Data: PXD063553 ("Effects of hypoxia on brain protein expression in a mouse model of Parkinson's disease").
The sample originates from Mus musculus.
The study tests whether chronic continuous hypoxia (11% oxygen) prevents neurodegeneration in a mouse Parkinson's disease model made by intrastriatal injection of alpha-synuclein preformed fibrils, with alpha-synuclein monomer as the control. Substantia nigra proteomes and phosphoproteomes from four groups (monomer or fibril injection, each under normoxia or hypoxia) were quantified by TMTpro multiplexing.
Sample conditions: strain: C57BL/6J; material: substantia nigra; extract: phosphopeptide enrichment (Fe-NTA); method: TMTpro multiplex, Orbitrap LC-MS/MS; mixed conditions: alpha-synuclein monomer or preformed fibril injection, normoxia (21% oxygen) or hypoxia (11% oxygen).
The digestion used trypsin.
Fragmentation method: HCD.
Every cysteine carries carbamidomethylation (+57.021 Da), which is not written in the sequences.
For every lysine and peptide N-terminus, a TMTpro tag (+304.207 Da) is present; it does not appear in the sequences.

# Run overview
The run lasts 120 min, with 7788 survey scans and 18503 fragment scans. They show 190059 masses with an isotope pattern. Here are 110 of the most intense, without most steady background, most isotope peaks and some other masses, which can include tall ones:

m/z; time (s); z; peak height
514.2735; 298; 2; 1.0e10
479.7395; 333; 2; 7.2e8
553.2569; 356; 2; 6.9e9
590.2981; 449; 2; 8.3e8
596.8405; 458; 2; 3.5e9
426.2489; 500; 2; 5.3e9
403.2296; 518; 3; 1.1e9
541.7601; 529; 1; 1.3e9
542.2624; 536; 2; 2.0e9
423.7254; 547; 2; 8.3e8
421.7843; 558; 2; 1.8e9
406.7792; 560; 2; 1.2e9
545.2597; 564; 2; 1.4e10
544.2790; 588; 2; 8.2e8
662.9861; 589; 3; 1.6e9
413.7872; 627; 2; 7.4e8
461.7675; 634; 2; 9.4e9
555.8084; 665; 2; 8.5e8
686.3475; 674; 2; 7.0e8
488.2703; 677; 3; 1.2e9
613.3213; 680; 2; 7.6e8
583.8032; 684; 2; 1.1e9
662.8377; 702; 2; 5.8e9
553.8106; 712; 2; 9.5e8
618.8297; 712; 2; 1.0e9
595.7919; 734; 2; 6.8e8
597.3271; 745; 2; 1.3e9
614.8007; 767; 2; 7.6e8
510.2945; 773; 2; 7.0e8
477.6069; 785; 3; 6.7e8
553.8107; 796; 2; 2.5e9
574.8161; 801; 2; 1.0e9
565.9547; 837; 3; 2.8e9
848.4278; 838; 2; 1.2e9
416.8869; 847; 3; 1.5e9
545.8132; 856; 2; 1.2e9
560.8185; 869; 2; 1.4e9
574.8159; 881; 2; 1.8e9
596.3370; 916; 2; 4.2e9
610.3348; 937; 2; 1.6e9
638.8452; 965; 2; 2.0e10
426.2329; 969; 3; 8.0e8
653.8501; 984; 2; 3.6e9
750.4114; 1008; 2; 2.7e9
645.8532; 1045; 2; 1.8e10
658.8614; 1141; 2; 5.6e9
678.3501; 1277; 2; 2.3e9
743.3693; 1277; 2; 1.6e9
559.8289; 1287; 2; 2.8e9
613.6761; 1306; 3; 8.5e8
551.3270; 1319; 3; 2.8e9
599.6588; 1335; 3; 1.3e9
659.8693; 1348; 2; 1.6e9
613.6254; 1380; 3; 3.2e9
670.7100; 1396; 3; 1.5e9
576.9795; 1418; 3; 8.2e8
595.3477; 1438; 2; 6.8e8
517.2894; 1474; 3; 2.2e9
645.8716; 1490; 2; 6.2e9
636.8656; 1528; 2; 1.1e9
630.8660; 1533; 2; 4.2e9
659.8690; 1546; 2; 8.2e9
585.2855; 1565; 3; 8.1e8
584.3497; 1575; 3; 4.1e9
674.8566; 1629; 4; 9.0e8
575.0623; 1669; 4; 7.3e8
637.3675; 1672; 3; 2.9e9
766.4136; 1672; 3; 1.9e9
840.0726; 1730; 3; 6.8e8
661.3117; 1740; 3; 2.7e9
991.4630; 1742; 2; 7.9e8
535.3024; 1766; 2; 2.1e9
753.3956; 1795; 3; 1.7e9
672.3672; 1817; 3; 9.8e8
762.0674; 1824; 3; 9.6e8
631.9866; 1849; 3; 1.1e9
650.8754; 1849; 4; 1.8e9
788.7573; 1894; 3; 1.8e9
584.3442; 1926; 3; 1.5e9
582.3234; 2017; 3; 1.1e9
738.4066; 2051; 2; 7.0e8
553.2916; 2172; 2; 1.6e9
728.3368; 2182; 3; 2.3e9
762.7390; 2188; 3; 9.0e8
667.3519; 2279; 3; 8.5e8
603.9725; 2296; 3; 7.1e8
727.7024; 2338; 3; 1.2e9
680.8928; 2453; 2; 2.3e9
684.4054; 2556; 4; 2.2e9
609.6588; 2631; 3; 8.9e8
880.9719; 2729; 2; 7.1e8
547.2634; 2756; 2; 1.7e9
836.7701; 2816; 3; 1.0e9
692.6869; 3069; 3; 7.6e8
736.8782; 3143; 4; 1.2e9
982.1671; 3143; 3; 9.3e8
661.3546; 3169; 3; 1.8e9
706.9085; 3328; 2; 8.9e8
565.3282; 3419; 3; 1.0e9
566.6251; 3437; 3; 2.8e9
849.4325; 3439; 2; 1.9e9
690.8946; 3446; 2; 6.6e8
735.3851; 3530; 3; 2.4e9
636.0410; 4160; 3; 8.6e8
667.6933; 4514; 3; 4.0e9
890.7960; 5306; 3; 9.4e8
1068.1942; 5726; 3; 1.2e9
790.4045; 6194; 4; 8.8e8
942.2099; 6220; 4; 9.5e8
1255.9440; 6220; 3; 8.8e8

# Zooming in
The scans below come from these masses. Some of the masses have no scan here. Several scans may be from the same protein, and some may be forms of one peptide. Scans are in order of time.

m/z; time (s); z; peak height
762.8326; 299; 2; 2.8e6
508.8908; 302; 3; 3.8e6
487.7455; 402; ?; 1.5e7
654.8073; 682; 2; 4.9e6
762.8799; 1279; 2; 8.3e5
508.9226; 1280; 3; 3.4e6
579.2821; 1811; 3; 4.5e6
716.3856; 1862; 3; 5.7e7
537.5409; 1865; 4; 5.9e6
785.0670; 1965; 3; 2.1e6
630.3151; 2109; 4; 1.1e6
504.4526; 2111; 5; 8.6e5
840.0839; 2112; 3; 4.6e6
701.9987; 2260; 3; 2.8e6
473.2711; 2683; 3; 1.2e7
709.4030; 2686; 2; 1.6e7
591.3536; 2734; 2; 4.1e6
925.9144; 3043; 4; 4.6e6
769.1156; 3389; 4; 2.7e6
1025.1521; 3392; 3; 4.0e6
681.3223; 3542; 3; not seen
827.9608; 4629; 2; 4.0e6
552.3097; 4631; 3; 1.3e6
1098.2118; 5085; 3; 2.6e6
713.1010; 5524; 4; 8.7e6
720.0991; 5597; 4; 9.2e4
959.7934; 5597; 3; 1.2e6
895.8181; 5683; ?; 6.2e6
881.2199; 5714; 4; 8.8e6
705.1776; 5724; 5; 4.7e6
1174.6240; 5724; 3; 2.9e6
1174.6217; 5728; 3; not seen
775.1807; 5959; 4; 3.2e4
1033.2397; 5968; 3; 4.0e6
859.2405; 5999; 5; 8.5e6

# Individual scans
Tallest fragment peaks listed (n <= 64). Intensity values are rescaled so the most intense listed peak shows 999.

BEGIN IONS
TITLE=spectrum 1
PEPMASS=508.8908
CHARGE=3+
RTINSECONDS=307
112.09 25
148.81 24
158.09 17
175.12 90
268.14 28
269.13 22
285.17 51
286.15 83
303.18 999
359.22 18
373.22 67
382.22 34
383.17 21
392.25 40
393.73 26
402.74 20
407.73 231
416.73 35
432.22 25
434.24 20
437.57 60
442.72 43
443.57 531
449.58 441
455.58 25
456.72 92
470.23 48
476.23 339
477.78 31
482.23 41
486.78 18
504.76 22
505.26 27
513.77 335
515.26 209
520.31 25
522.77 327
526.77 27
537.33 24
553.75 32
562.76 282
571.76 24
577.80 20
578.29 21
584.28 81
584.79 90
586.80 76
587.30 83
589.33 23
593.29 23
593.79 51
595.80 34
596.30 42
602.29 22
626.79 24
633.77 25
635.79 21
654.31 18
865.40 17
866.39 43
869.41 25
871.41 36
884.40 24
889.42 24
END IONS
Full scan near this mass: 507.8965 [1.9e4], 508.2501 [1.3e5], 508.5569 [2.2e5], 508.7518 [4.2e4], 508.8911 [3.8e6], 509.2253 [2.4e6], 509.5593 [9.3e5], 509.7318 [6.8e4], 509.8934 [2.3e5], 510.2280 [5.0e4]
Top hit: SQS[Phospho]RS[Phospho]PDQR (98%)
Protein: Tight junction protein 1 (Tjp1, P39447)
Fragment assignments: 175.12: y1, 303.18: y2, 515.26: y4, 392.25: b1, 520.31: b2, 158.09: y1-NH3, 285.17: y2-H2O, 286.15: y2-NH3, 584.28: y5-H3PO4, 589.33: b3-H3PO4, 373.22: b4-H3PO4^2+, 456.72: b5-H3PO4^2+, 562.76: b7-H3PO4^2+, 626.79: b8-H3PO4^2+, 476.23: precursor-H3PO4^3+, 112.09: immonium R-NH3

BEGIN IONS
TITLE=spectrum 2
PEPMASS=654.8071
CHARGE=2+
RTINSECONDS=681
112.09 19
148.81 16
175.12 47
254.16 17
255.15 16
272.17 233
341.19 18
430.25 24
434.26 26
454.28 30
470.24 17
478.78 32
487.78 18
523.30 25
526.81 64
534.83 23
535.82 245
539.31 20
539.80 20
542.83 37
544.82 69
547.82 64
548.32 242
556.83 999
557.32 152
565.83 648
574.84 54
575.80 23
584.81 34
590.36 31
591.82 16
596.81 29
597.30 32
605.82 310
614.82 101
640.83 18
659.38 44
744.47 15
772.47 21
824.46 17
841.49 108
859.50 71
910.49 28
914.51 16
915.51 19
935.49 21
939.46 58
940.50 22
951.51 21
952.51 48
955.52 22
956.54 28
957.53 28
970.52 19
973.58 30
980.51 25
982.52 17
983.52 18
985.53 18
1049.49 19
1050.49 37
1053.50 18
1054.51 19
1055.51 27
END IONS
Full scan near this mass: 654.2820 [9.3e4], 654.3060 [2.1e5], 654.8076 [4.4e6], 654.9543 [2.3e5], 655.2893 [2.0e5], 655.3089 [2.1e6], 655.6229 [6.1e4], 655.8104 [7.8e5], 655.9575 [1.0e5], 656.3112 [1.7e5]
Top hit: ERS[Phospho]LS[Phospho]PR (99%)
Protein: Tight junction protein 1 (Tjp1, P39447)
Fragment assignments: 175.12: y1, 272.17: y2, 434.26: b1, 590.36: b2, 254.16: y2-H2O, 255.15: y2-NH3, 341.19: y3-H3PO4, 454.28: y4-H3PO4, 659.38: b3-H3PO4, 772.47: b4-H3PO4, 939.46: b5-H3PO4, 470.24: b5-H3PO4^2+, 605.82: precursor-H3PO4^2+, 112.09: immonium R-NH3

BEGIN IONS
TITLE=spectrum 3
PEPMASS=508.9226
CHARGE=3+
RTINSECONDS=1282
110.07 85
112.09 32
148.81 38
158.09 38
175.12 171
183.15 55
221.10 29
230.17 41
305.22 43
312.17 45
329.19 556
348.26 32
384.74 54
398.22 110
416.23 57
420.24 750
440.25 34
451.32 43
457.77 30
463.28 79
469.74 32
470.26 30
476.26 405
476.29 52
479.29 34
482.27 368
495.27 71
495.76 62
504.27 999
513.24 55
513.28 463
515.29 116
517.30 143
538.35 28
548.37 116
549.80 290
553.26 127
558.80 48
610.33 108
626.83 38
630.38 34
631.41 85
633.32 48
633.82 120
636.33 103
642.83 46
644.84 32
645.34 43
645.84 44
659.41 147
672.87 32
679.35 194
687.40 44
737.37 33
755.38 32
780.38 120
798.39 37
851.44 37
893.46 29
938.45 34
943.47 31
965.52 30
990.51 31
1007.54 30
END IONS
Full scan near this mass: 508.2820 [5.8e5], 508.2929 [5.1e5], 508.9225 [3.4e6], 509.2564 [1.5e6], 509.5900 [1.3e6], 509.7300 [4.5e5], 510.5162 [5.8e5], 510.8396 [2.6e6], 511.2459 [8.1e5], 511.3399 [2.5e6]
Top hit: DPLGARDS[Phospho]PGR (99%)
Protein: IQ motif and SEC7 domain-containing protein 2 (Iqsec2, Q5DU25)
Fragment assignments: 175.12: y1, 329.19: y3, 553.26: y10^2+, 420.24: b1, 517.30: b2, 630.38: b3, 687.40: b4, 457.77: b6^2+, 515.29: b7^2+, 158.09: y1-NH3, 312.17: y3-NH3, 398.22: y4-H3PO4, 513.24: y5-H3PO4, 1007.54: y10-H3PO4, 504.27: y10-H3PO4^2+, 549.80: b8-H3PO4^2+, 626.83: b10-H3PO4^2+, 659.41: a4, 476.26: precursor-H3PO4^3+, 610.33: internal PLGARD, 112.09: immonium R-NH3, 305.22: whole tag

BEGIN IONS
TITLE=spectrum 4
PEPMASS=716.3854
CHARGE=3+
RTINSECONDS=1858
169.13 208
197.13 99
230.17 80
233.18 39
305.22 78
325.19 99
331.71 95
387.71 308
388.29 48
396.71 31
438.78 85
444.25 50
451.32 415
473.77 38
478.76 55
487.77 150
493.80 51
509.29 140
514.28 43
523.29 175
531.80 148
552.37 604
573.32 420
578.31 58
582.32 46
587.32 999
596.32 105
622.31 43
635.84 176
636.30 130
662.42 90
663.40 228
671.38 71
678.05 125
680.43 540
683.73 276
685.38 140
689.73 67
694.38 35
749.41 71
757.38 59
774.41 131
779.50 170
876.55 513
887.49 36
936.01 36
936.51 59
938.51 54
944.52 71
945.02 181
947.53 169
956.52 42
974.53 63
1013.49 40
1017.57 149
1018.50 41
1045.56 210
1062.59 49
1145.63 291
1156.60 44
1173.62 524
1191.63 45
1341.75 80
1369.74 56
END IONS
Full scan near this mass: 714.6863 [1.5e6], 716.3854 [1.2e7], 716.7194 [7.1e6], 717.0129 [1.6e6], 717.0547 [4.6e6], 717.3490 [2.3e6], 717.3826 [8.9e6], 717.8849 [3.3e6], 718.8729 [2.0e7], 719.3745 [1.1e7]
Top hit: S[Phospho]REDLSAQPVQTK (98%)
Protein: Tight junction protein 1 (Tjp1, P39447)
Fragment assignments: 451.32: y1, 552.37: y2, 680.43: y3, 779.50: y4, 876.55: y5, 438.78: y5^2+, 636.30: b8^2+, 662.42: y3-H2O, 663.40: y3-NH3, 331.71: y3-H2O^2+, 493.80: y6-H2O^2+, 774.41: b4-H3PO4, 387.71: b4-H3PO4^2+, 887.49: b5-H3PO4, 444.25: b5-H3PO4^2+, 974.53: b6-H3PO4, 487.77: b6-H3PO4^2+, 1045.56: b7-H3PO4, 523.29: b7-H3PO4^2+, 1173.62: b8-H3PO4, 587.32: b8-H3PO4^2+, 635.84: b9-H3PO4^2+, 1369.74: b10-H3PO4, 685.38: b10-H3PO4^2+, 749.41: b11-H3PO4^2+, 683.73: precursor-H3PO4^3+, 169.13: internal PV-CO, 197.13: internal PV, 325.19: internal QPV, 305.22: whole tag

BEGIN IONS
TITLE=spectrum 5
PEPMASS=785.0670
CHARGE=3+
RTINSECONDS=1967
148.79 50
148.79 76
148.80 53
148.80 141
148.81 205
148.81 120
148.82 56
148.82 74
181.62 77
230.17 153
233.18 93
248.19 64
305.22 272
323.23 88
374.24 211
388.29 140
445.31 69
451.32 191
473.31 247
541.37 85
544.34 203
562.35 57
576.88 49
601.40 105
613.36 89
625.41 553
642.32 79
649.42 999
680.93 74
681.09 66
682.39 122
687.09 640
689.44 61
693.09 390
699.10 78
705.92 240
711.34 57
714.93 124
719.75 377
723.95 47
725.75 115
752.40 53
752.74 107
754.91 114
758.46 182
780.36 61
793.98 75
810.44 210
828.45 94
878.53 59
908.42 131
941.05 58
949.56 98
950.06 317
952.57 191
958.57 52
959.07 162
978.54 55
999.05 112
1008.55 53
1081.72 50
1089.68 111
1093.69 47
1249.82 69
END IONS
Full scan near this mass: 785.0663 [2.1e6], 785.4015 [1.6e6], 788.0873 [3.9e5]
Top hit: S[Phospho]VAS[Phospho]S[Phospho]QPAKPTK (99%)
Protein: Tight junction protein 1 (Tjp1, P39447)
Fragment assignments: 451.32: y1, 649.42: y3, 1081.72: y4, 541.37: y4^2+, 576.88: y5^2+, 1249.82: y6, 625.41: y6^2+, 689.44: y7^2+, 642.32: b3, 680.93: y7-NH3^2+, 723.95: y8-H3PO4^2+, 473.31: b2-H3PO4, 544.34: b3-H3PO4, 711.34: b4-H3PO4, 752.40: precursor-H3PO4^3+, 601.40: internal PAK, 305.22: whole tag, 752.74: precursor-H3PO4^3+ 13C

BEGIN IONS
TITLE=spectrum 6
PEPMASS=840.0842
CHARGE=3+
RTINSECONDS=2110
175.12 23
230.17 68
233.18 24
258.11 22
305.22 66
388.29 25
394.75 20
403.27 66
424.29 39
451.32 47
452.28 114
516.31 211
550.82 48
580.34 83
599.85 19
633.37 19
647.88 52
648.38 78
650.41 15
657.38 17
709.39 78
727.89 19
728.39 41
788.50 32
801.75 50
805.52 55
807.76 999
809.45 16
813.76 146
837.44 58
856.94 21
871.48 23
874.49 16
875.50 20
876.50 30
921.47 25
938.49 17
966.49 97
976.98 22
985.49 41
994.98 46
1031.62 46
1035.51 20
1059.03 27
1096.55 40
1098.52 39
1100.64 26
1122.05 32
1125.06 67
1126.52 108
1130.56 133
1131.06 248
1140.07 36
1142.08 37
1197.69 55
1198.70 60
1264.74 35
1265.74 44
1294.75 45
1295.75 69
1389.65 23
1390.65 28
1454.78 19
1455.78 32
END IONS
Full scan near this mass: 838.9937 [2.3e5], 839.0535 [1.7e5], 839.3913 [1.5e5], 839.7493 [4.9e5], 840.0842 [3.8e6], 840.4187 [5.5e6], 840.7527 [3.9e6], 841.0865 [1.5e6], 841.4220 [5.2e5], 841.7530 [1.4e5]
Top hit: FQEQECPPS[Phospho]PEPTRK (99%)
Protein: Ras-related protein R-Ras2 (Rras2, P62071)
Fragment assignments: 451.32: y1, 805.52: y4, 403.27: y4^2+, 1031.62: y6, 516.31: y6^2+, 452.28: b1, 580.34: b2, 709.39: b3, 837.44: b4, 966.49: b5, 1126.52: b6, 788.50: y4-NH3, 394.75: y4-NH3^2+, 1100.64: y7-H3PO4, 550.82: y7-H3PO4^2+, 1197.69: y8-H3PO4, 1294.75: y9-H3PO4, 647.88: y9-H3PO4^2+, 1454.78: y10-H3PO4, 727.89: y10-H3PO4^2+, 1389.65: b9-H3PO4, 424.29: a1, 809.45: a4, 938.49: a5, 1098.52: a6, 305.22: whole tag, 648.38: y9-H3PO4^2+ 13C, 1198.70: y8-H3PO4 13C, 1295.75: y9-H3PO4 13C, 1390.65: b9-H3PO4 13C, 1455.78: y10-H3PO4 13C

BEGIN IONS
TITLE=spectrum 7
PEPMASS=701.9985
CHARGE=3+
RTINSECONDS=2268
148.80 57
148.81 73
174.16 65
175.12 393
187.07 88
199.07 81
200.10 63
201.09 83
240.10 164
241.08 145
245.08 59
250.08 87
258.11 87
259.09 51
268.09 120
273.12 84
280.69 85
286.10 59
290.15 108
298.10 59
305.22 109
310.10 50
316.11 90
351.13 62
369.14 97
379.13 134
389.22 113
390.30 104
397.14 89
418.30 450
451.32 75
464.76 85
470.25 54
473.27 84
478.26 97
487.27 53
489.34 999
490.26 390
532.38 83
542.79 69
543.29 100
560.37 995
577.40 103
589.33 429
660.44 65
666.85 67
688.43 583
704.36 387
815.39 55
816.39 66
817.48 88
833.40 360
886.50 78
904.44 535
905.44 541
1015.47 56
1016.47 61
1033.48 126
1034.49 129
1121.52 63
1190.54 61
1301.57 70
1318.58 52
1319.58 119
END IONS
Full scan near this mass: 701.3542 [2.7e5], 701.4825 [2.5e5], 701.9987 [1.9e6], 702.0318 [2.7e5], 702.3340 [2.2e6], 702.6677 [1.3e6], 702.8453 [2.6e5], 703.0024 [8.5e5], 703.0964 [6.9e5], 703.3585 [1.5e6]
Top hit: LAAQES[Phospho]SEAEDVTVDR (60%) / LAAQESS[Phospho]EAEDVTVDR (40%)
The peaks do not settle the modification site.
Protein: WASH complex subunit 2 (Washc2, Q6PGL7)
Fragment assignments (top candidate): 175.12: y1, 290.15: y2, 389.22: y3, 490.26: y4, 589.33: y5, 704.36: y6, 833.40: y7, 904.44: y8, 1033.48: y9, 418.30: b1, 489.34: b2, 560.37: b3, 688.43: b4, 817.48: b5, 273.12: y2-NH3, 815.39: y7-H2O, 1015.47: y9-H2O, 1318.58: y12-H3PO4, 886.50: b6-H3PO4, 390.30: a1, 532.38: a3, 660.44: a4, 200.10: internal AQ, 201.09: internal EA, 240.10: internal QE-H2O, 245.08: internal ED, 258.11: internal QE, 298.10: internal AED-H2O, 316.11: internal AED, 305.22: whole tag, 905.44: y8 13C, 1016.47: y9-H2O 13C, 1034.49: y9 13C

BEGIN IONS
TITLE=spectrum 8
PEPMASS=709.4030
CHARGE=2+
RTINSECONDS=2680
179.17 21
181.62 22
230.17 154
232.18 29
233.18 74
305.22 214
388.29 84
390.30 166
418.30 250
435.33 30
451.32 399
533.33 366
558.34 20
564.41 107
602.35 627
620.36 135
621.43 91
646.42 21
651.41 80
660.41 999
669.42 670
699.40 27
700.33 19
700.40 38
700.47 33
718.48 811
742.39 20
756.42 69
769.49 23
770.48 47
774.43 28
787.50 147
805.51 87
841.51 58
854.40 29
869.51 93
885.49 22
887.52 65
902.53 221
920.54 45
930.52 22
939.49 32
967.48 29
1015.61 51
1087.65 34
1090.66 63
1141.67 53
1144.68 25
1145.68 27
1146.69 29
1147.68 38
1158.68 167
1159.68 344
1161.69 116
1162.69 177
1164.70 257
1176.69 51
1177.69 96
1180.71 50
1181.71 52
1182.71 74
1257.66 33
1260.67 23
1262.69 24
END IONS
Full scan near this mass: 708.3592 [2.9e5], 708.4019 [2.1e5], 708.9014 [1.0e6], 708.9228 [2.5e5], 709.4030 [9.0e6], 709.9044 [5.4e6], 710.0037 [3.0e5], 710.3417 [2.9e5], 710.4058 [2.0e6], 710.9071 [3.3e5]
Top hit: IDS[Phospho]PGLK (99%)
Protein: Tight junction protein 1 (Tjp1, P39447)
Fragment assignments: 451.32: y1, 564.41: y2, 621.43: y3, 718.48: y4, 885.49: y5, 418.30: b1, 533.33: b2, 700.33: b3, 854.40: b5, 967.48: b6, 700.47: y4-H2O, 787.50: y5-H3PO4, 902.53: y6-H3PO4, 602.35: b3-H3PO4, 699.40: b4-H3PO4, 756.42: b5-H3PO4, 869.51: b6-H3PO4, 390.30: a1, 939.49: a6, 660.41: precursor-H3PO4^2+, 700.40: precursor-H2O^2+, 305.22: whole tag

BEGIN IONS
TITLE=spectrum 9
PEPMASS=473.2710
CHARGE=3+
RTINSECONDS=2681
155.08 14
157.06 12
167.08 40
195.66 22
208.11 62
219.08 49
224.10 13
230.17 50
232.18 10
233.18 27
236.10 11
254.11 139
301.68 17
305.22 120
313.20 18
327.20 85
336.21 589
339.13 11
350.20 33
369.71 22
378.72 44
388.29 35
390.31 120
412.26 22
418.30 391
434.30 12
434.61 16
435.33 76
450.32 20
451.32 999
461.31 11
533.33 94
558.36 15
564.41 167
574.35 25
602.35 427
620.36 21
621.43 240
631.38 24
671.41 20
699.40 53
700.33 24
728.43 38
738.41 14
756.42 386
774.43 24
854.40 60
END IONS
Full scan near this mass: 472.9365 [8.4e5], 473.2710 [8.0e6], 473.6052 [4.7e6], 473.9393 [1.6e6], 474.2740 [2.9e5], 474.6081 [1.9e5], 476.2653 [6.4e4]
Same neutral mass as scan 8, in a different charge state and at about the same time. Recurring here: scan 8's b1, b2, b3, b5, y1, y2 and y3.
Top hit: IDS[Phospho]PGLK (99%)
Protein: Tight junction protein 1 (Tjp1, P39447)
Fragment assignments: 451.32: y1, 564.41: y2, 621.43: y3, 418.30: b1, 533.33: b2, 700.33: b3, 854.40: b5, 434.30: y1-NH3, 602.35: b3-H3PO4, 699.40: b4-H3PO4, 756.42: b5-H3PO4, 390.31: a1, 155.08: internal PG, 305.22: whole tag

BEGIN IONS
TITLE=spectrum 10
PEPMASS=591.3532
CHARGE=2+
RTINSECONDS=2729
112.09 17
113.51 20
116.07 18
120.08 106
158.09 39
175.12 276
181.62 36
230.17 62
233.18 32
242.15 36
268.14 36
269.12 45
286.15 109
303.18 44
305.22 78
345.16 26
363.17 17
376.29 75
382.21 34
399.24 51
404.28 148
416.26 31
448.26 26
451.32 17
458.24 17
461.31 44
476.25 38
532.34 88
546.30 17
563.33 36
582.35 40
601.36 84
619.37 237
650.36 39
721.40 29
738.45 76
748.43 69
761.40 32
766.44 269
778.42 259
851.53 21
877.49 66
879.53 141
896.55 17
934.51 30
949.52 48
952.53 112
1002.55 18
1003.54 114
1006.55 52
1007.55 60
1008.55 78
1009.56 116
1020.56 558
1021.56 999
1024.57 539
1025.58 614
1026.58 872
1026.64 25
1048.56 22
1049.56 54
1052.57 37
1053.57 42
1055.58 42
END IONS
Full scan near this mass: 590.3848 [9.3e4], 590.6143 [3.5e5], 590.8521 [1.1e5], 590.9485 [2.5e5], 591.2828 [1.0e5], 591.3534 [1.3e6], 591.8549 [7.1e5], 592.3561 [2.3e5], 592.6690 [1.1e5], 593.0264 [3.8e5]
Top hit: VGASFLQR (99%)
Protein: Aspartate aminotransferase, mitochondrial (Got2, P05202)
Fragment assignments: 175.12: y1, 303.18: y2, 416.26: y3, 563.33: y4, 650.36: y5, 721.40: y6, 778.42: y7, 404.28: b1, 461.31: b2, 532.34: b3, 619.37: b4, 766.44: b5, 879.53: b6, 158.09: y1-NH3, 286.15: y2-NH3, 399.24: y3-NH3, 546.30: y4-NH3, 761.40: y7-NH3, 601.36: b4-H2O, 748.43: b5-H2O, 376.29: a1, 738.45: a5, 851.53: a6, 582.35: precursor-H2O^2+, 363.17: internal GASF, 476.25: internal SFLQ, 112.09: immonium R-NH3, 120.08: immonium F, 305.22: whole tag

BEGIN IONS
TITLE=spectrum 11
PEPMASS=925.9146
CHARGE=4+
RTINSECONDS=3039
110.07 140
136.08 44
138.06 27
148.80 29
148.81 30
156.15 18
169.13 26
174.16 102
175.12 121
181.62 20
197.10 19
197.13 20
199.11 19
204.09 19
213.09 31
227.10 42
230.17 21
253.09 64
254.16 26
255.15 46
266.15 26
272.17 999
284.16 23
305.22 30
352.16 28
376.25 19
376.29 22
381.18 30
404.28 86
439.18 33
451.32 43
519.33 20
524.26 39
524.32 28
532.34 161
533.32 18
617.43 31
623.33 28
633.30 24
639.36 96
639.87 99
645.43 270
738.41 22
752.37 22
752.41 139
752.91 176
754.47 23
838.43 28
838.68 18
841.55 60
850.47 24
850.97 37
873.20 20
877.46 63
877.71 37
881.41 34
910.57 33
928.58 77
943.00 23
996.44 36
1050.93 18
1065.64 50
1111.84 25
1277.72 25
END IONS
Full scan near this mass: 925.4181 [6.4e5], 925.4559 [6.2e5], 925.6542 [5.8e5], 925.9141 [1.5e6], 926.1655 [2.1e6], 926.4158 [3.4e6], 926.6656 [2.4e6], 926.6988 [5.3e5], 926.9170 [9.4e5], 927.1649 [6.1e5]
Top hit: VQIPVSHPDPEPVS[Phospho]DNEDDSYDEEVHDPR (35%) / VQIPVSHPDPEPVSDNEDDS[Phospho]YDEEVHDPR (30%) / VQIPVSHPDPEPVSDNEDDSY[Phospho]DEEVHDPR (30%)
The peaks do not settle the modification site.
Protein: Tight junction protein 1 (Tjp1, P39447)
Fragment assignments (top candidate): 175.12: y1, 272.17: y2, 524.26: y4, 623.33: y5, 752.37: y6, 881.41: y7, 996.44: y8, 404.28: b1, 532.34: b2, 645.43: b3, 841.55: b5, 928.58: b6, 1065.64: b7, 533.32: b7^2+, 1277.72: b9, 639.36: b9^2+, 752.41: b11^2+, 850.47: b13^2+, 254.16: y2-H2O, 255.15: y2-NH3, 910.57: b6-H2O, 524.32: b7-H2O^2+, 376.29: a1, 617.43: a3, 169.13: internal PV-CO, 197.13: internal PV, 199.11: internal PE-CO, 213.09: internal PD, 227.10: internal PE, 253.09: internal HD, 266.15: internal PVS-H2O, 284.16: internal PVS, 352.16: internal VHD, 439.18: internal PDPE, 633.30: internal PVSHPD, 110.07: immonium H, 136.08: immonium Y, 305.22: whole tag, 639.87: b9^2+ 13C, 752.91: b11^2+ 13C, 850.97: b13^2+ 13C

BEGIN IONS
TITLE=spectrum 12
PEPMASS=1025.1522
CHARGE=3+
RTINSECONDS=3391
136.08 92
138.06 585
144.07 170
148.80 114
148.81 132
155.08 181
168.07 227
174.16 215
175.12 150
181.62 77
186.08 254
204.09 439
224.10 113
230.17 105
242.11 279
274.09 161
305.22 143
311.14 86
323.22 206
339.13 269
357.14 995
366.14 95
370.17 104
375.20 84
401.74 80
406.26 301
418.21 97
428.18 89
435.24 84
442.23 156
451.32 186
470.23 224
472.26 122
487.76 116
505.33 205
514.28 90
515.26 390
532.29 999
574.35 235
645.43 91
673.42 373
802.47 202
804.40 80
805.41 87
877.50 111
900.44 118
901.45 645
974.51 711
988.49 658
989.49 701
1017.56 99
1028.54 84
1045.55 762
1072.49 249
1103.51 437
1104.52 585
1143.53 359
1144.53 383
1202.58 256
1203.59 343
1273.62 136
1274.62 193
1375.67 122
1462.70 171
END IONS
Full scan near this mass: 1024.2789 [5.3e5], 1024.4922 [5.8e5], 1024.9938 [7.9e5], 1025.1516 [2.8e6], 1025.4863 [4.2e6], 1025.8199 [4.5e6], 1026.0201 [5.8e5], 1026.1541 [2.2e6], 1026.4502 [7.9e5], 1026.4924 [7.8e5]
Top hit: TVS[Phospho]VEGDAPGSDLSTAVDSPGSQPPYR (99%)
Protein: a variant or close relative of IQ motif and SEC7 domain-containing protein 2 (Iqsec2, Q5DU25)
Fragment assignments: 175.12: y1, 435.24: y3, 532.29: y4, 804.40: y7, 901.45: y8, 988.49: y9, 1103.51: y10, 1202.58: y11, 1273.62: y12, 406.26: b1, 505.33: b2, 900.44: b5, 1072.49: b7, 1143.53: b8, 418.21: y3-NH3, 514.28: y4-H2O, 515.26: y4-NH3, 442.23: y8-H2O^2+, 574.35: b3-H3PO4, 673.42: b4-H3PO4, 802.47: b5-H3PO4, 974.51: b7-H3PO4, 1045.55: b8-H3PO4, 155.08: internal PG, 224.10: internal PGS-H2O, 242.11: internal PGS, 357.14: internal PGSD, 366.14: internal VS[Phospho]V, 370.17: internal PGSQ, 470.23: internal PGSDL, 136.08: immonium Y, 305.22: whole tag, 989.49: y9 13C, 1104.52: y10 13C, 1144.53: b8 13C, 1203.59: y11 13C, 1274.62: y12 13C

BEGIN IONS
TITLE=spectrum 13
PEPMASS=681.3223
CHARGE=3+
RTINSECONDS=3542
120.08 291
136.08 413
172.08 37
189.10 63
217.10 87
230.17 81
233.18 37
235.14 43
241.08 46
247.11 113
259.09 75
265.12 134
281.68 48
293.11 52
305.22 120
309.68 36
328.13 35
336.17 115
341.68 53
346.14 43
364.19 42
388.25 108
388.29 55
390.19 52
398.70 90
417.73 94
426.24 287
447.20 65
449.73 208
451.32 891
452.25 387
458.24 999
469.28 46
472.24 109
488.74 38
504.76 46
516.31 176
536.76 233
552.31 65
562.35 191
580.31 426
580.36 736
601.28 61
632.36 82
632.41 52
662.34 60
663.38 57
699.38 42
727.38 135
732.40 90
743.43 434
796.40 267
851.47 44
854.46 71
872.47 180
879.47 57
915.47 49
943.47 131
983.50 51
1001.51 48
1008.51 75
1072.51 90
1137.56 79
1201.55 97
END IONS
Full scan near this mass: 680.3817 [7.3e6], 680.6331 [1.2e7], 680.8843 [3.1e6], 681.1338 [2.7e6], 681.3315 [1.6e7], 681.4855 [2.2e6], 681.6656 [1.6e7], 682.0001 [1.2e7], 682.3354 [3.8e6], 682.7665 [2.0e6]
Top hit: M[Oxidation]QFS[Phospho]FEEYEK (99%)
Protein: IQ motif and SEC7 domain-containing protein 2 (Iqsec2, Q5DU25)
Fragment assignments: 451.32: y1, 580.36: y2, 743.43: y3, 872.47: y4, 1001.51: y5, 452.25: b1, 580.31: b2, 727.38: b3, 562.35: y2-H2O, 281.68: y2-H2O^2+, 854.46: y4-H2O, 983.50: y5-H2O, 516.31: b2-CH4SO, 663.38: b3-CH4SO, 796.40: b4-H3PO4, 943.47: b5-H3PO4, 1072.51: b6-H3PO4, 1201.55: b7-H3PO4, 552.31: a2, 699.38: a3, 241.08: internal EE-H2O, 259.09: internal EE, 265.12: internal EY-CO, 293.11: internal EY, 120.08: immonium F, 136.08: immonium Y, 305.22: whole tag

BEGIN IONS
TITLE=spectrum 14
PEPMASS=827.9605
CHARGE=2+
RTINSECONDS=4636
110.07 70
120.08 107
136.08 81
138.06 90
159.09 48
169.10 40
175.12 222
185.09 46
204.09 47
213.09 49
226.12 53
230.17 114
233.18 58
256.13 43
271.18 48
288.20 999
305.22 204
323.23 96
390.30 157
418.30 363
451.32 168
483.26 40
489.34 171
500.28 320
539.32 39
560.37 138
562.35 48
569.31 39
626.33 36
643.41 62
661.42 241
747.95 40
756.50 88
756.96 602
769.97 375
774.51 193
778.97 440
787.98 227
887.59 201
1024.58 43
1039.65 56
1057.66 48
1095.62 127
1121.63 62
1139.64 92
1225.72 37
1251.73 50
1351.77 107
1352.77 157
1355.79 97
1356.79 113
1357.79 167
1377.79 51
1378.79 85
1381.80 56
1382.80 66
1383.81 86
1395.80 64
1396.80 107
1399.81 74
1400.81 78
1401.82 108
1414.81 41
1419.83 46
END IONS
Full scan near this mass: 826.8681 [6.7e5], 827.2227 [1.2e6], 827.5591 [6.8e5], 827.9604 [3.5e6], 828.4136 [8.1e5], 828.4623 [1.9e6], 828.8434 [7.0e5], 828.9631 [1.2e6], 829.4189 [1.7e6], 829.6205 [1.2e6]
Top hit: IAATILTS[Phospho]PDLR (95%)
Protein: Aspartate aminotransferase, mitochondrial (Got2, P05202)
Fragment assignments: 175.12: y1, 288.20: y2, 500.28: y4, 418.30: b1, 489.34: b2, 560.37: b3, 661.42: b4, 774.51: b5, 887.59: b6, 271.18: y2-NH3, 483.26: y4-NH3, 569.31: y5-H3PO4, 1139.64: y11-H3PO4, 643.41: b4-H2O, 756.50: b5-H2O, 1057.66: b8-H3PO4, 390.30: a1, 778.97: precursor-H3PO4^2+, 185.09: internal PD-CO, 213.09: internal PD, 305.22: whole tag

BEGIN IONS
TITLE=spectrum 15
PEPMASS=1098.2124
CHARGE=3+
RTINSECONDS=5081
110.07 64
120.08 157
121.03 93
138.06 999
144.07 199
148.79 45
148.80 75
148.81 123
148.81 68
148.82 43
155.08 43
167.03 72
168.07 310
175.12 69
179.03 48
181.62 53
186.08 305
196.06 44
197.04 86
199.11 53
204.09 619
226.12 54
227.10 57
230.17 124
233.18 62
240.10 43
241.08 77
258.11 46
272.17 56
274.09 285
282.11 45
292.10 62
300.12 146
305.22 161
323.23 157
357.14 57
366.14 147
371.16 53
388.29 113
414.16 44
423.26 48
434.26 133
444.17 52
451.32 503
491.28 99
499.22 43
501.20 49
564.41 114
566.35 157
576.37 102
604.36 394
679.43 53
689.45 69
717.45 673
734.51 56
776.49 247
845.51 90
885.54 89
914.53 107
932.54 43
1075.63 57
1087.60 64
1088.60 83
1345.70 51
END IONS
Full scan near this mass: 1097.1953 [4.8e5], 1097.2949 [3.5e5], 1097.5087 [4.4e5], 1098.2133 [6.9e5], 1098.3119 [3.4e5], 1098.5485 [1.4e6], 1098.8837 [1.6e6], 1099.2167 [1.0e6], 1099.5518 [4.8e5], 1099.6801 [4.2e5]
Top hit: EGLLPASDQEAGGPSDIFSSSS[Phospho]PLDK (85%) / none of these (15%)
Protein: WASH complex subunit 2 (Washc2, Q6PGL7)
Fragment assignments: 451.32: y1, 566.35: y2, 679.43: y3, 776.49: y4, 434.26: b1, 491.28: b2, 604.36: b3, 717.45: b4, 885.54: b6, 1087.60: b8, 845.51: y5-H3PO4, 423.26: y5-H3PO4^2+, 932.54: y6-H3PO4, 576.37: a3, 689.45: a4, 240.10: internal EAG-H2O, 258.11: internal EAG, 282.11: internal PSD-H2O, 300.12: internal PSD, 357.14: internal GPSD, 371.16: internal PASD, 444.17: internal DQEA, 499.22: internal PASDQ, 120.08: immonium F, 305.22: whole tag, 1088.60: b8 13C

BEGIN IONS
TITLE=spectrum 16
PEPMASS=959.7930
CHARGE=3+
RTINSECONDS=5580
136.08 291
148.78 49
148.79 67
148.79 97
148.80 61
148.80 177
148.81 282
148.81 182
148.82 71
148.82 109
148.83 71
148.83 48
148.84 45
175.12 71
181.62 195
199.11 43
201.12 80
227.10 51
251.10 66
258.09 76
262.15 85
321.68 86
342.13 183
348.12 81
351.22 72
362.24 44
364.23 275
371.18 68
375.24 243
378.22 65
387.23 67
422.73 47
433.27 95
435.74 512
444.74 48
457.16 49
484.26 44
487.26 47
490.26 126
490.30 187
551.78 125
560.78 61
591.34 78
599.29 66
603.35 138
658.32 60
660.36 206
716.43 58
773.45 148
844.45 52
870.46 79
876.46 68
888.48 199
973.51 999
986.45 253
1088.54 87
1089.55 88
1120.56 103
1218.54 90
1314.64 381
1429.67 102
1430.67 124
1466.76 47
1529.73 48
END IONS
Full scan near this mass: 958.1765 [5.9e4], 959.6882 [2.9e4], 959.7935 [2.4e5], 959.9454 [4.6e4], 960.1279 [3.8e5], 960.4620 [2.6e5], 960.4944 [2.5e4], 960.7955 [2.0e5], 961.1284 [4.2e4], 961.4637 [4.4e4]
Top hit: GAGTS[Phospho]LDYSLVDPEDPCILDISR (98%)
Protein: Kelch domain-containing protein 7A (Klhdc7a, A2APT9)
Fragment assignments: 175.12: y1, 262.15: y2, 375.24: y3, 490.26: y4, 603.35: y5, 716.43: y6, 876.46: y7, 973.51: y8, 487.26: y8^2+, 1088.54: y9, 1314.64: y11, 1429.67: y12, 362.24: b1, 433.27: b2, 490.30: b3, 591.34: b4, 986.45: b7, 660.36: b5-H3PO4, 773.45: b6-H3PO4, 888.48: b7-H3PO4, 1218.54: b9-H2O, 199.11: internal PE-CO, 201.12: internal SL, 227.10: internal PE, 251.10: internal YS, 258.09: internal PC, 342.13: internal DPE, 371.18: internal PCI, 457.16: internal DPED, 484.26: internal PCIL, 599.29: internal PCILD, 136.08: immonium Y, 1089.55: y9 13C, 1430.67: y12 13C

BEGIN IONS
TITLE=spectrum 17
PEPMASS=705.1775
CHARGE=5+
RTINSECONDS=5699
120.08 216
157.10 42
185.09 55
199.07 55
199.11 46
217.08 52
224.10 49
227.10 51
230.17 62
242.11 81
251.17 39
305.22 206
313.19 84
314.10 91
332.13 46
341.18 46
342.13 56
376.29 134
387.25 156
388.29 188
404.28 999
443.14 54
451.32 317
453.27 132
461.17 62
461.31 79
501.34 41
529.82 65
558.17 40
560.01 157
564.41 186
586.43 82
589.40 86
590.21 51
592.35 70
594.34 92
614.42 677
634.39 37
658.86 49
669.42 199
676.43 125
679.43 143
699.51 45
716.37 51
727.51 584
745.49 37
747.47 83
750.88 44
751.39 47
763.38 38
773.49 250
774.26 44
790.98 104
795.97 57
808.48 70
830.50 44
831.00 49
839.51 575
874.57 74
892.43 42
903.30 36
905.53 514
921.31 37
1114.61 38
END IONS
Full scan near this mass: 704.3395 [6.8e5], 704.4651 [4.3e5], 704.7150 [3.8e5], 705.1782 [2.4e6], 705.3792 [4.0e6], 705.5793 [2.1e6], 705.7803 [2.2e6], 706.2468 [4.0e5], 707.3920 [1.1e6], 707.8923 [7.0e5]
Top hit: VPLLFS[Phospho]DEEDSEVPSGVKPEDLK (99%)
Protein: WASH complex subunit 2 (Washc2, Q6PGL7)
Fragment assignments: 451.32: y1, 564.41: y2, 679.43: y3, 808.48: y4, 905.53: y5, 453.27: y5^2+, 669.42: y6^2+, 747.47: y8^2+, 790.98: y9^2+, 839.51: y10^2+, 560.01: y10^3+, 404.28: b1, 501.34: b2, 614.42: b3, 727.51: b4, 874.57: b5, 830.50: y10-H2O^2+, 376.29: a1, 586.43: a3, 699.51: a4, 157.10: internal GV, 185.09: internal PS, 199.07: internal SE-H2O, 199.11: internal PE-CO, 217.08: internal SE, 224.10: internal PSG-H2O, 227.10: internal PE, 242.11: internal PSG, 341.18: internal VPSG, 342.13: internal PED, 589.40: internal GVK, 676.43: internal SGVK, 773.49: internal PSGVK, 120.08: immonium F, 305.22: whole tag, 831.00: y10-H2O^2+ 13C

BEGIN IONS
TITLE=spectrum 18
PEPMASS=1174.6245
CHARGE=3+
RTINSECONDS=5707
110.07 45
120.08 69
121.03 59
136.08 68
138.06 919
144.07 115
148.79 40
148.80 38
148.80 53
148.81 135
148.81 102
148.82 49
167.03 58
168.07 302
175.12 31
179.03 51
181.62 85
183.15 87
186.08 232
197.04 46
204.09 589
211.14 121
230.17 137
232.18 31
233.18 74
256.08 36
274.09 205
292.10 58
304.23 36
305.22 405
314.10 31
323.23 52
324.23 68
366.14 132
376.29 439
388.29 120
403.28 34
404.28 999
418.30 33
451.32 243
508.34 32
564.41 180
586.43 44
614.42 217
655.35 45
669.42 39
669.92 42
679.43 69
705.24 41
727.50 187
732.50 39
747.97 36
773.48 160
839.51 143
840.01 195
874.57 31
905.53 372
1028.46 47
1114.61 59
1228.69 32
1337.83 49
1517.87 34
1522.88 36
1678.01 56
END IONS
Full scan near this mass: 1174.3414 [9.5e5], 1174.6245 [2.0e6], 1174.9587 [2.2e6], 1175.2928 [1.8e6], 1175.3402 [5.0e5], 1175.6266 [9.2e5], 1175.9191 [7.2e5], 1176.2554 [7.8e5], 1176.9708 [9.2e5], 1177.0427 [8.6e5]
Same neutral mass as scan 17, at another charge and at about the same time. Recurring here: that scan's b4, b5, y1, y2, y3, y5, y6^2+ and y10^2+.
Top hit: VPLLFS[Phospho]DEEDSEVPSGVKPEDLK (70%) / VPLLFSDEEDS[Phospho]EVPSGVKPEDLK (20%)
The peaks do not settle the modification site.
Protein: WASH complex subunit 2 (Washc2, Q6PGL7)
Fragment assignments (top candidate): 451.32: y1, 564.41: y2, 679.43: y3, 905.53: y5, 1337.83: y6, 669.42: y6^2+, 1678.01: y10, 839.51: y10^2+, 404.28: b1, 614.42: b3, 727.50: b4, 874.57: b5, 376.29: a1, 586.43: a3, 324.23: internal PLL, 773.48: internal PSGVK, 120.08: immonium F, 305.22: whole tag, 669.92: y6^2+ 13C, 840.01: y10^2+ 13C

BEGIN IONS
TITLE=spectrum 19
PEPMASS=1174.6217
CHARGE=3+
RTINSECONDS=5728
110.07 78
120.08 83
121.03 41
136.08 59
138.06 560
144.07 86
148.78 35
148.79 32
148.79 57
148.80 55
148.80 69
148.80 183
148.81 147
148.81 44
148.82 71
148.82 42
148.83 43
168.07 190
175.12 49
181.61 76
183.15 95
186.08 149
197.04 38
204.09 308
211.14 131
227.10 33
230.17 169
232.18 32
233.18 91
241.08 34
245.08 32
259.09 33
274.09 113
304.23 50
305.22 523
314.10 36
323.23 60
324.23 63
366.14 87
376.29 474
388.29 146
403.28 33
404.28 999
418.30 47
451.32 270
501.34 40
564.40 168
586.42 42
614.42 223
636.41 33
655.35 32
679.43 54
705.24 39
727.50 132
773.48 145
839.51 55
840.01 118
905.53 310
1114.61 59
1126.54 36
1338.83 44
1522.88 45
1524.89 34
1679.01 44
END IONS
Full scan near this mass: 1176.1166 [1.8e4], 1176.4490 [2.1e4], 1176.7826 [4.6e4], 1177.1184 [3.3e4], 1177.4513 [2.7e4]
The same neutral mass as scan 17, in a different charge state and at about the same time. The peaks in common include that scan's b2, b3, b4, y1, y2, y3, y5 and y10^2+.
Top hit: VPLLFS[Phospho]DEEDSEVPSGVKPEDLK (65%) / VPLLFSDEEDS[Phospho]EVPSGVKPEDLK (25%)
The peaks do not settle the modification site.
Protein: WASH complex subunit 2 (Washc2, Q6PGL7)
Fragment assignments (top candidate): 451.32: y1, 564.40: y2, 679.43: y3, 905.53: y5, 839.51: y10^2+, 404.28: b1, 501.34: b2, 614.42: b3, 727.50: b4, 376.29: a1, 586.42: a3, 324.23: internal PLL, 773.48: internal PSGVK, 120.08: immonium F, 305.22: whole tag

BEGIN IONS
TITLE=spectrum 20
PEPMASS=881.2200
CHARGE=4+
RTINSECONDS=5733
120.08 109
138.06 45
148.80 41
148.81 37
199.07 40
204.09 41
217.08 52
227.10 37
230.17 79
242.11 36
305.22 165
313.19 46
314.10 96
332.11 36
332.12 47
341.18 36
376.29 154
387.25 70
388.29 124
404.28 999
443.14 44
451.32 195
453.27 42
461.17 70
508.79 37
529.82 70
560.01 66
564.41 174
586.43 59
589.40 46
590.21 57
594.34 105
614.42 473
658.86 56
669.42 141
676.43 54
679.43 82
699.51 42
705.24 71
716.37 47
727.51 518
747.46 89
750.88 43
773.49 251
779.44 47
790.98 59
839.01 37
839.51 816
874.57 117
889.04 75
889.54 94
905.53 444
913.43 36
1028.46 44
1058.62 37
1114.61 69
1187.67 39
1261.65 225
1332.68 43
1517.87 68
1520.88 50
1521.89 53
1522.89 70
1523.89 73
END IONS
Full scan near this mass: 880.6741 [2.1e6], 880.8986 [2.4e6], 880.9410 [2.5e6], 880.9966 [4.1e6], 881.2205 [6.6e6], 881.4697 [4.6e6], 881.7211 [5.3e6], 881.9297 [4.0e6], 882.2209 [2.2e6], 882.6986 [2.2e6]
The same neutral mass as scan 17, at another charge. Shared peaks include scan 17's y3, y5, y5^2+, y6^2+, y8^2+, y9^2+, y10^2+ and y10^3+.
Top hit: VPLLFS[Phospho]DEEDSEVPSGVKPEDLK (99%)
Protein: WASH complex subunit 2 (Washc2, Q6PGL7)
Fragment assignments: 451.32: y1, 564.41: y2, 679.43: y3, 905.53: y5, 453.27: y5^2+, 669.42: y6^2+, 747.46: y8^2+, 790.98: y9^2+, 839.51: y10^2+, 560.01: y10^3+, 889.04: y11^2+, 404.28: b1, 614.42: b3, 727.51: b4, 874.57: b5, 1058.62: b7-H3PO4, 1187.67: b8-H3PO4, 376.29: a1, 586.43: a3, 699.51: a4, 199.07: internal SE-H2O, 217.08: internal SE, 227.10: internal PE, 242.11: internal PSG, 314.10: internal EDS-H2O, 332.11: internal EDS, 341.18: internal VPSG, 589.40: internal GVK, 676.43: internal SGVK, 773.49: internal PSGVK, 120.08: immonium F, 305.22: whole tag, 889.54: y11^2+ 13C

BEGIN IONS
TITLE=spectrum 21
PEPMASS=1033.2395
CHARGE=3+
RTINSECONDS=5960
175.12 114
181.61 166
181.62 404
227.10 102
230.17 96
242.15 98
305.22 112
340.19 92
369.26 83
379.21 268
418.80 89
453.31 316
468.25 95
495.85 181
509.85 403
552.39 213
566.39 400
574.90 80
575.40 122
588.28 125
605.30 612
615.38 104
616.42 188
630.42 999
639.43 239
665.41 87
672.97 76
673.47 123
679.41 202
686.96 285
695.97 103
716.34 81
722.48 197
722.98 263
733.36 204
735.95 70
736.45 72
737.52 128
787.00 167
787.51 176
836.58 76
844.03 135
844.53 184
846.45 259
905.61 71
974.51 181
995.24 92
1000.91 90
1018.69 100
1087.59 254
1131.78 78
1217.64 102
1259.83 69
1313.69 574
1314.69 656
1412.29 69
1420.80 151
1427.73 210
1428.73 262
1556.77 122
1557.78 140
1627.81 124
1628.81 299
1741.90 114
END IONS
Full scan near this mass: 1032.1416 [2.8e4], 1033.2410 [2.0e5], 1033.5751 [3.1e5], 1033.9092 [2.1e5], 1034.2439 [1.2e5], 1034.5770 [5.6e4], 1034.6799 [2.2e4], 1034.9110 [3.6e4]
Top hit: KVS[Phospho]LLQIAENPELQLQPEGFR (99%)
Protein: Kelch domain-containing protein 7A (Klhdc7a, A2APT9)
Fragment assignments: 175.12: y1, 379.21: y3, 605.30: y5, 733.36: y6, 846.45: y7, 974.51: y8, 1087.59: y9, 1313.69: y11, 1427.73: y12, 1556.77: y13, 1627.81: y14, 737.52: b1, 369.26: b1^2+, 836.58: b2, 418.80: b2^2+, 615.38: b5^2+, 679.41: b6^2+, 735.95: b7^2+, 588.28: y5-NH3, 716.34: y6-NH3, 905.61: b3-H3PO4, 453.31: b3-H3PO4^2+, 1018.69: b4-H3PO4, 509.85: b4-H3PO4^2+, 1131.78: b5-H3PO4, 566.39: b5-H3PO4^2+, 1259.83: b6-H3PO4, 630.42: b6-H3PO4^2+, 686.96: b7-H3PO4^2+, 722.48: b8-H3PO4^2+, 787.00: b9-H3PO4^2+, 844.03: b10-H3PO4^2+, 227.10: internal PE, 242.15: internal LQ, 340.19: internal PEL, 468.25: internal PELQ, 305.22: whole tag, 722.98: b8-H3PO4^2+ 13C, 736.45: b7^2+ 13C, 787.51: b9-H3PO4^2+ 13C, 844.53: b10-H3PO4^2+ 13C, 1314.69: y11 13C, 1428.73: y12 13C, 1557.78: y13 13C

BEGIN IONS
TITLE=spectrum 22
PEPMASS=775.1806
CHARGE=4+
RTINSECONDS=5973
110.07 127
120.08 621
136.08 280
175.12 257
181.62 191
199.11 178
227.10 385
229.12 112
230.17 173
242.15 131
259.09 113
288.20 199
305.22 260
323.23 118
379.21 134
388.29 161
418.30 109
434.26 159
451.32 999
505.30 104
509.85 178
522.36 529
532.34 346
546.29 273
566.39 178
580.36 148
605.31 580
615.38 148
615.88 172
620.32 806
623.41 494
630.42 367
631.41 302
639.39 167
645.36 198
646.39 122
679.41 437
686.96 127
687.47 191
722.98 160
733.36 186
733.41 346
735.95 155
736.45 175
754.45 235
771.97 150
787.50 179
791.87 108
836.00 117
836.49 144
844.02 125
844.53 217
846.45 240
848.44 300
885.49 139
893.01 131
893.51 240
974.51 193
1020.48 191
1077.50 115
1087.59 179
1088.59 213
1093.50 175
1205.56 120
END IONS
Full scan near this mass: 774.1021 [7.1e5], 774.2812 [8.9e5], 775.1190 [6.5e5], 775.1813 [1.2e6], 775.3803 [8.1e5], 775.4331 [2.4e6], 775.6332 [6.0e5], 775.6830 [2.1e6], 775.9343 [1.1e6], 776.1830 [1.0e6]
The same neutral mass as scan 21, in a different charge state and at about the same time. Recurring here: that scan's b7^2+, y1, y3, y5, y6, y7, y8 and y9.
Top hit: KVS[Phospho]LLQIAENPELQLQPEGFR (99%)
Protein: Kelch domain-containing protein 7A (Klhdc7a, A2APT9)
Fragment assignments: 175.12: y1, 379.21: y3, 605.31: y5, 733.36: y6, 846.45: y7, 974.51: y8, 1087.59: y9, 615.38: b5^2+, 679.41: b6^2+, 735.95: b7^2+, 836.00: b9^2+, 893.01: b10^2+, 509.85: b4-H3PO4^2+, 566.39: b5-H3PO4^2+, 630.42: b6-H3PO4^2+, 686.96: b7-H3PO4^2+, 844.02: b10-H3PO4^2+, 120.08: immonium F, 305.22: whole tag, 615.88: b5^2+ 13C, 687.47: b7-H3PO4^2+ 13C, 736.45: b7^2+ 13C, 836.49: b9^2+ 13C, 844.53: b10-H3PO4^2+ 13C, 893.51: b10^2+ 13C, 1088.59: y9 13C

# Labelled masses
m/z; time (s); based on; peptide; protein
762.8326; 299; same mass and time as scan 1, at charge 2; SQS[Phospho]RS[Phospho]PDQR; Tjp1
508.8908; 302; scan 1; SQS[Phospho]RS[Phospho]PDQR; Tjp1
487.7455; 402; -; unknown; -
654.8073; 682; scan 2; ERS[Phospho]LS[Phospho]PR; Tjp1
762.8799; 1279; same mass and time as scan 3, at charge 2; DPLGARDS[Phospho]PGR; Iqsec2
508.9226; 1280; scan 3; DPLGARDS[Phospho]PGR; Iqsec2
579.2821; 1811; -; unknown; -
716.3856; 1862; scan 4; S[Phospho]REDLSAQPVQTK; Tjp1
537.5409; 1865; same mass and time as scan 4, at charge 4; S[Phospho]REDLSAQPVQTK; Tjp1
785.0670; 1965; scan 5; S[Phospho]VAS[Phospho]S[Phospho]QPAKPTK; Tjp1
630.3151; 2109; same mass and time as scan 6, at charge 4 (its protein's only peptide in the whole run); FQEQECPPS[Phospho]PEPTRK; Rras2 (rests on one peptide)
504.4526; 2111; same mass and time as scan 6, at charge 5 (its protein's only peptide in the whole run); FQEQECPPS[Phospho]PEPTRK; Rras2 (rests on one peptide)
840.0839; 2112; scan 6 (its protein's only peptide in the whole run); FQEQECPPS[Phospho]PEPTRK; Rras2 (rests on one peptide)
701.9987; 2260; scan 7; LAAQES[Phospho]SEAEDVTVDR (site uncertain); Washc2
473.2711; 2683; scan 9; IDS[Phospho]PGLK; Tjp1
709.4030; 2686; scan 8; IDS[Phospho]PGLK; Tjp1
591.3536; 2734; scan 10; VGASFLQR; Got2
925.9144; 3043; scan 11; VQIPVSHPDPEPVS[Phospho]DNEDDSYDEEVHDPR (site uncertain); Tjp1
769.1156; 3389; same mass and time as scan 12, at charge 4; TVS[Phospho]VEGDAPGSDLSTAVDSPGSQPPYR; a variant or close relative of Iqsec2
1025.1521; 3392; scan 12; TVS[Phospho]VEGDAPGSDLSTAVDSPGSQPPYR; a variant or close relative of Iqsec2
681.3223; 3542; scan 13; M[Oxidation]QFS[Phospho]FEEYEK; Iqsec2
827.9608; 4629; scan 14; IAATILTS[Phospho]PDLR; Got2
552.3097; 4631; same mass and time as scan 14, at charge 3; IAATILTS[Phospho]PDLR; Got2
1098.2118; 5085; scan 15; EGLLPASDQEAGGPSDIFSSSS[Phospho]PLDK; Washc2
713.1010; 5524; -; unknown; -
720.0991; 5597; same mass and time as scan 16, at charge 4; GAGTS[Phospho]LDYSLVDPEDPCILDISR; Klhdc7a
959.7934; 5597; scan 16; GAGTS[Phospho]LDYSLVDPEDPCILDISR; Klhdc7a
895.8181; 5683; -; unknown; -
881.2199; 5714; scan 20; VPLLFS[Phospho]DEEDSEVPSGVKPEDLK; Washc2
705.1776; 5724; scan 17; VPLLFS[Phospho]DEEDSEVPSGVKPEDLK; Washc2
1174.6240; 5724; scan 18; VPLLFS[Phospho]DEEDSEVPSGVKPEDLK (site uncertain); Washc2
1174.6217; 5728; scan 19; VPLLFS[Phospho]DEEDSEVPSGVKPEDLK (site uncertain); Washc2
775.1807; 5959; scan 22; KVS[Phospho]LLQIAENPELQLQPEGFR; Klhdc7a
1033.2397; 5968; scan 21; KVS[Phospho]LLQIAENPELQLQPEGFR; Klhdc7a
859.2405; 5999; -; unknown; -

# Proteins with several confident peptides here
- Scans 1, 2, 4, 5, 8, 9 and 11: 6 peptides of Tight junction protein 1 (Tjp1, P39447). These scans cover residues 112-140, 164-170, 175-186, 311-319, 617-629 and 910-916 of its 1745 residues.
- Scans 3, 12 and 13: 3 peptides of IQ motif and SEC7 domain-containing protein 2 (Iqsec2, Q5DU25) or of its close relatives.
- Scans 7, 15, 17, 18, 19 and 20: 3 peptides of WASH complex subunit 2 (Washc2, Q6PGL7). These scans cover residues 718-740, 762-787 and 1043-1058 of its 1334 residues.
- Scans 10 and 14: 2 peptides of Aspartate aminotransferase, mitochondrial (Got2, P05202). These scans cover residues 140-147 and 326-337 of its 430 residues.
- Scans 16, 21 and 22: 2 peptides of Kelch domain-containing protein 7A (Klhdc7a, A2APT9). These scans cover residues 91-113 and 359-379 of its 773 residues.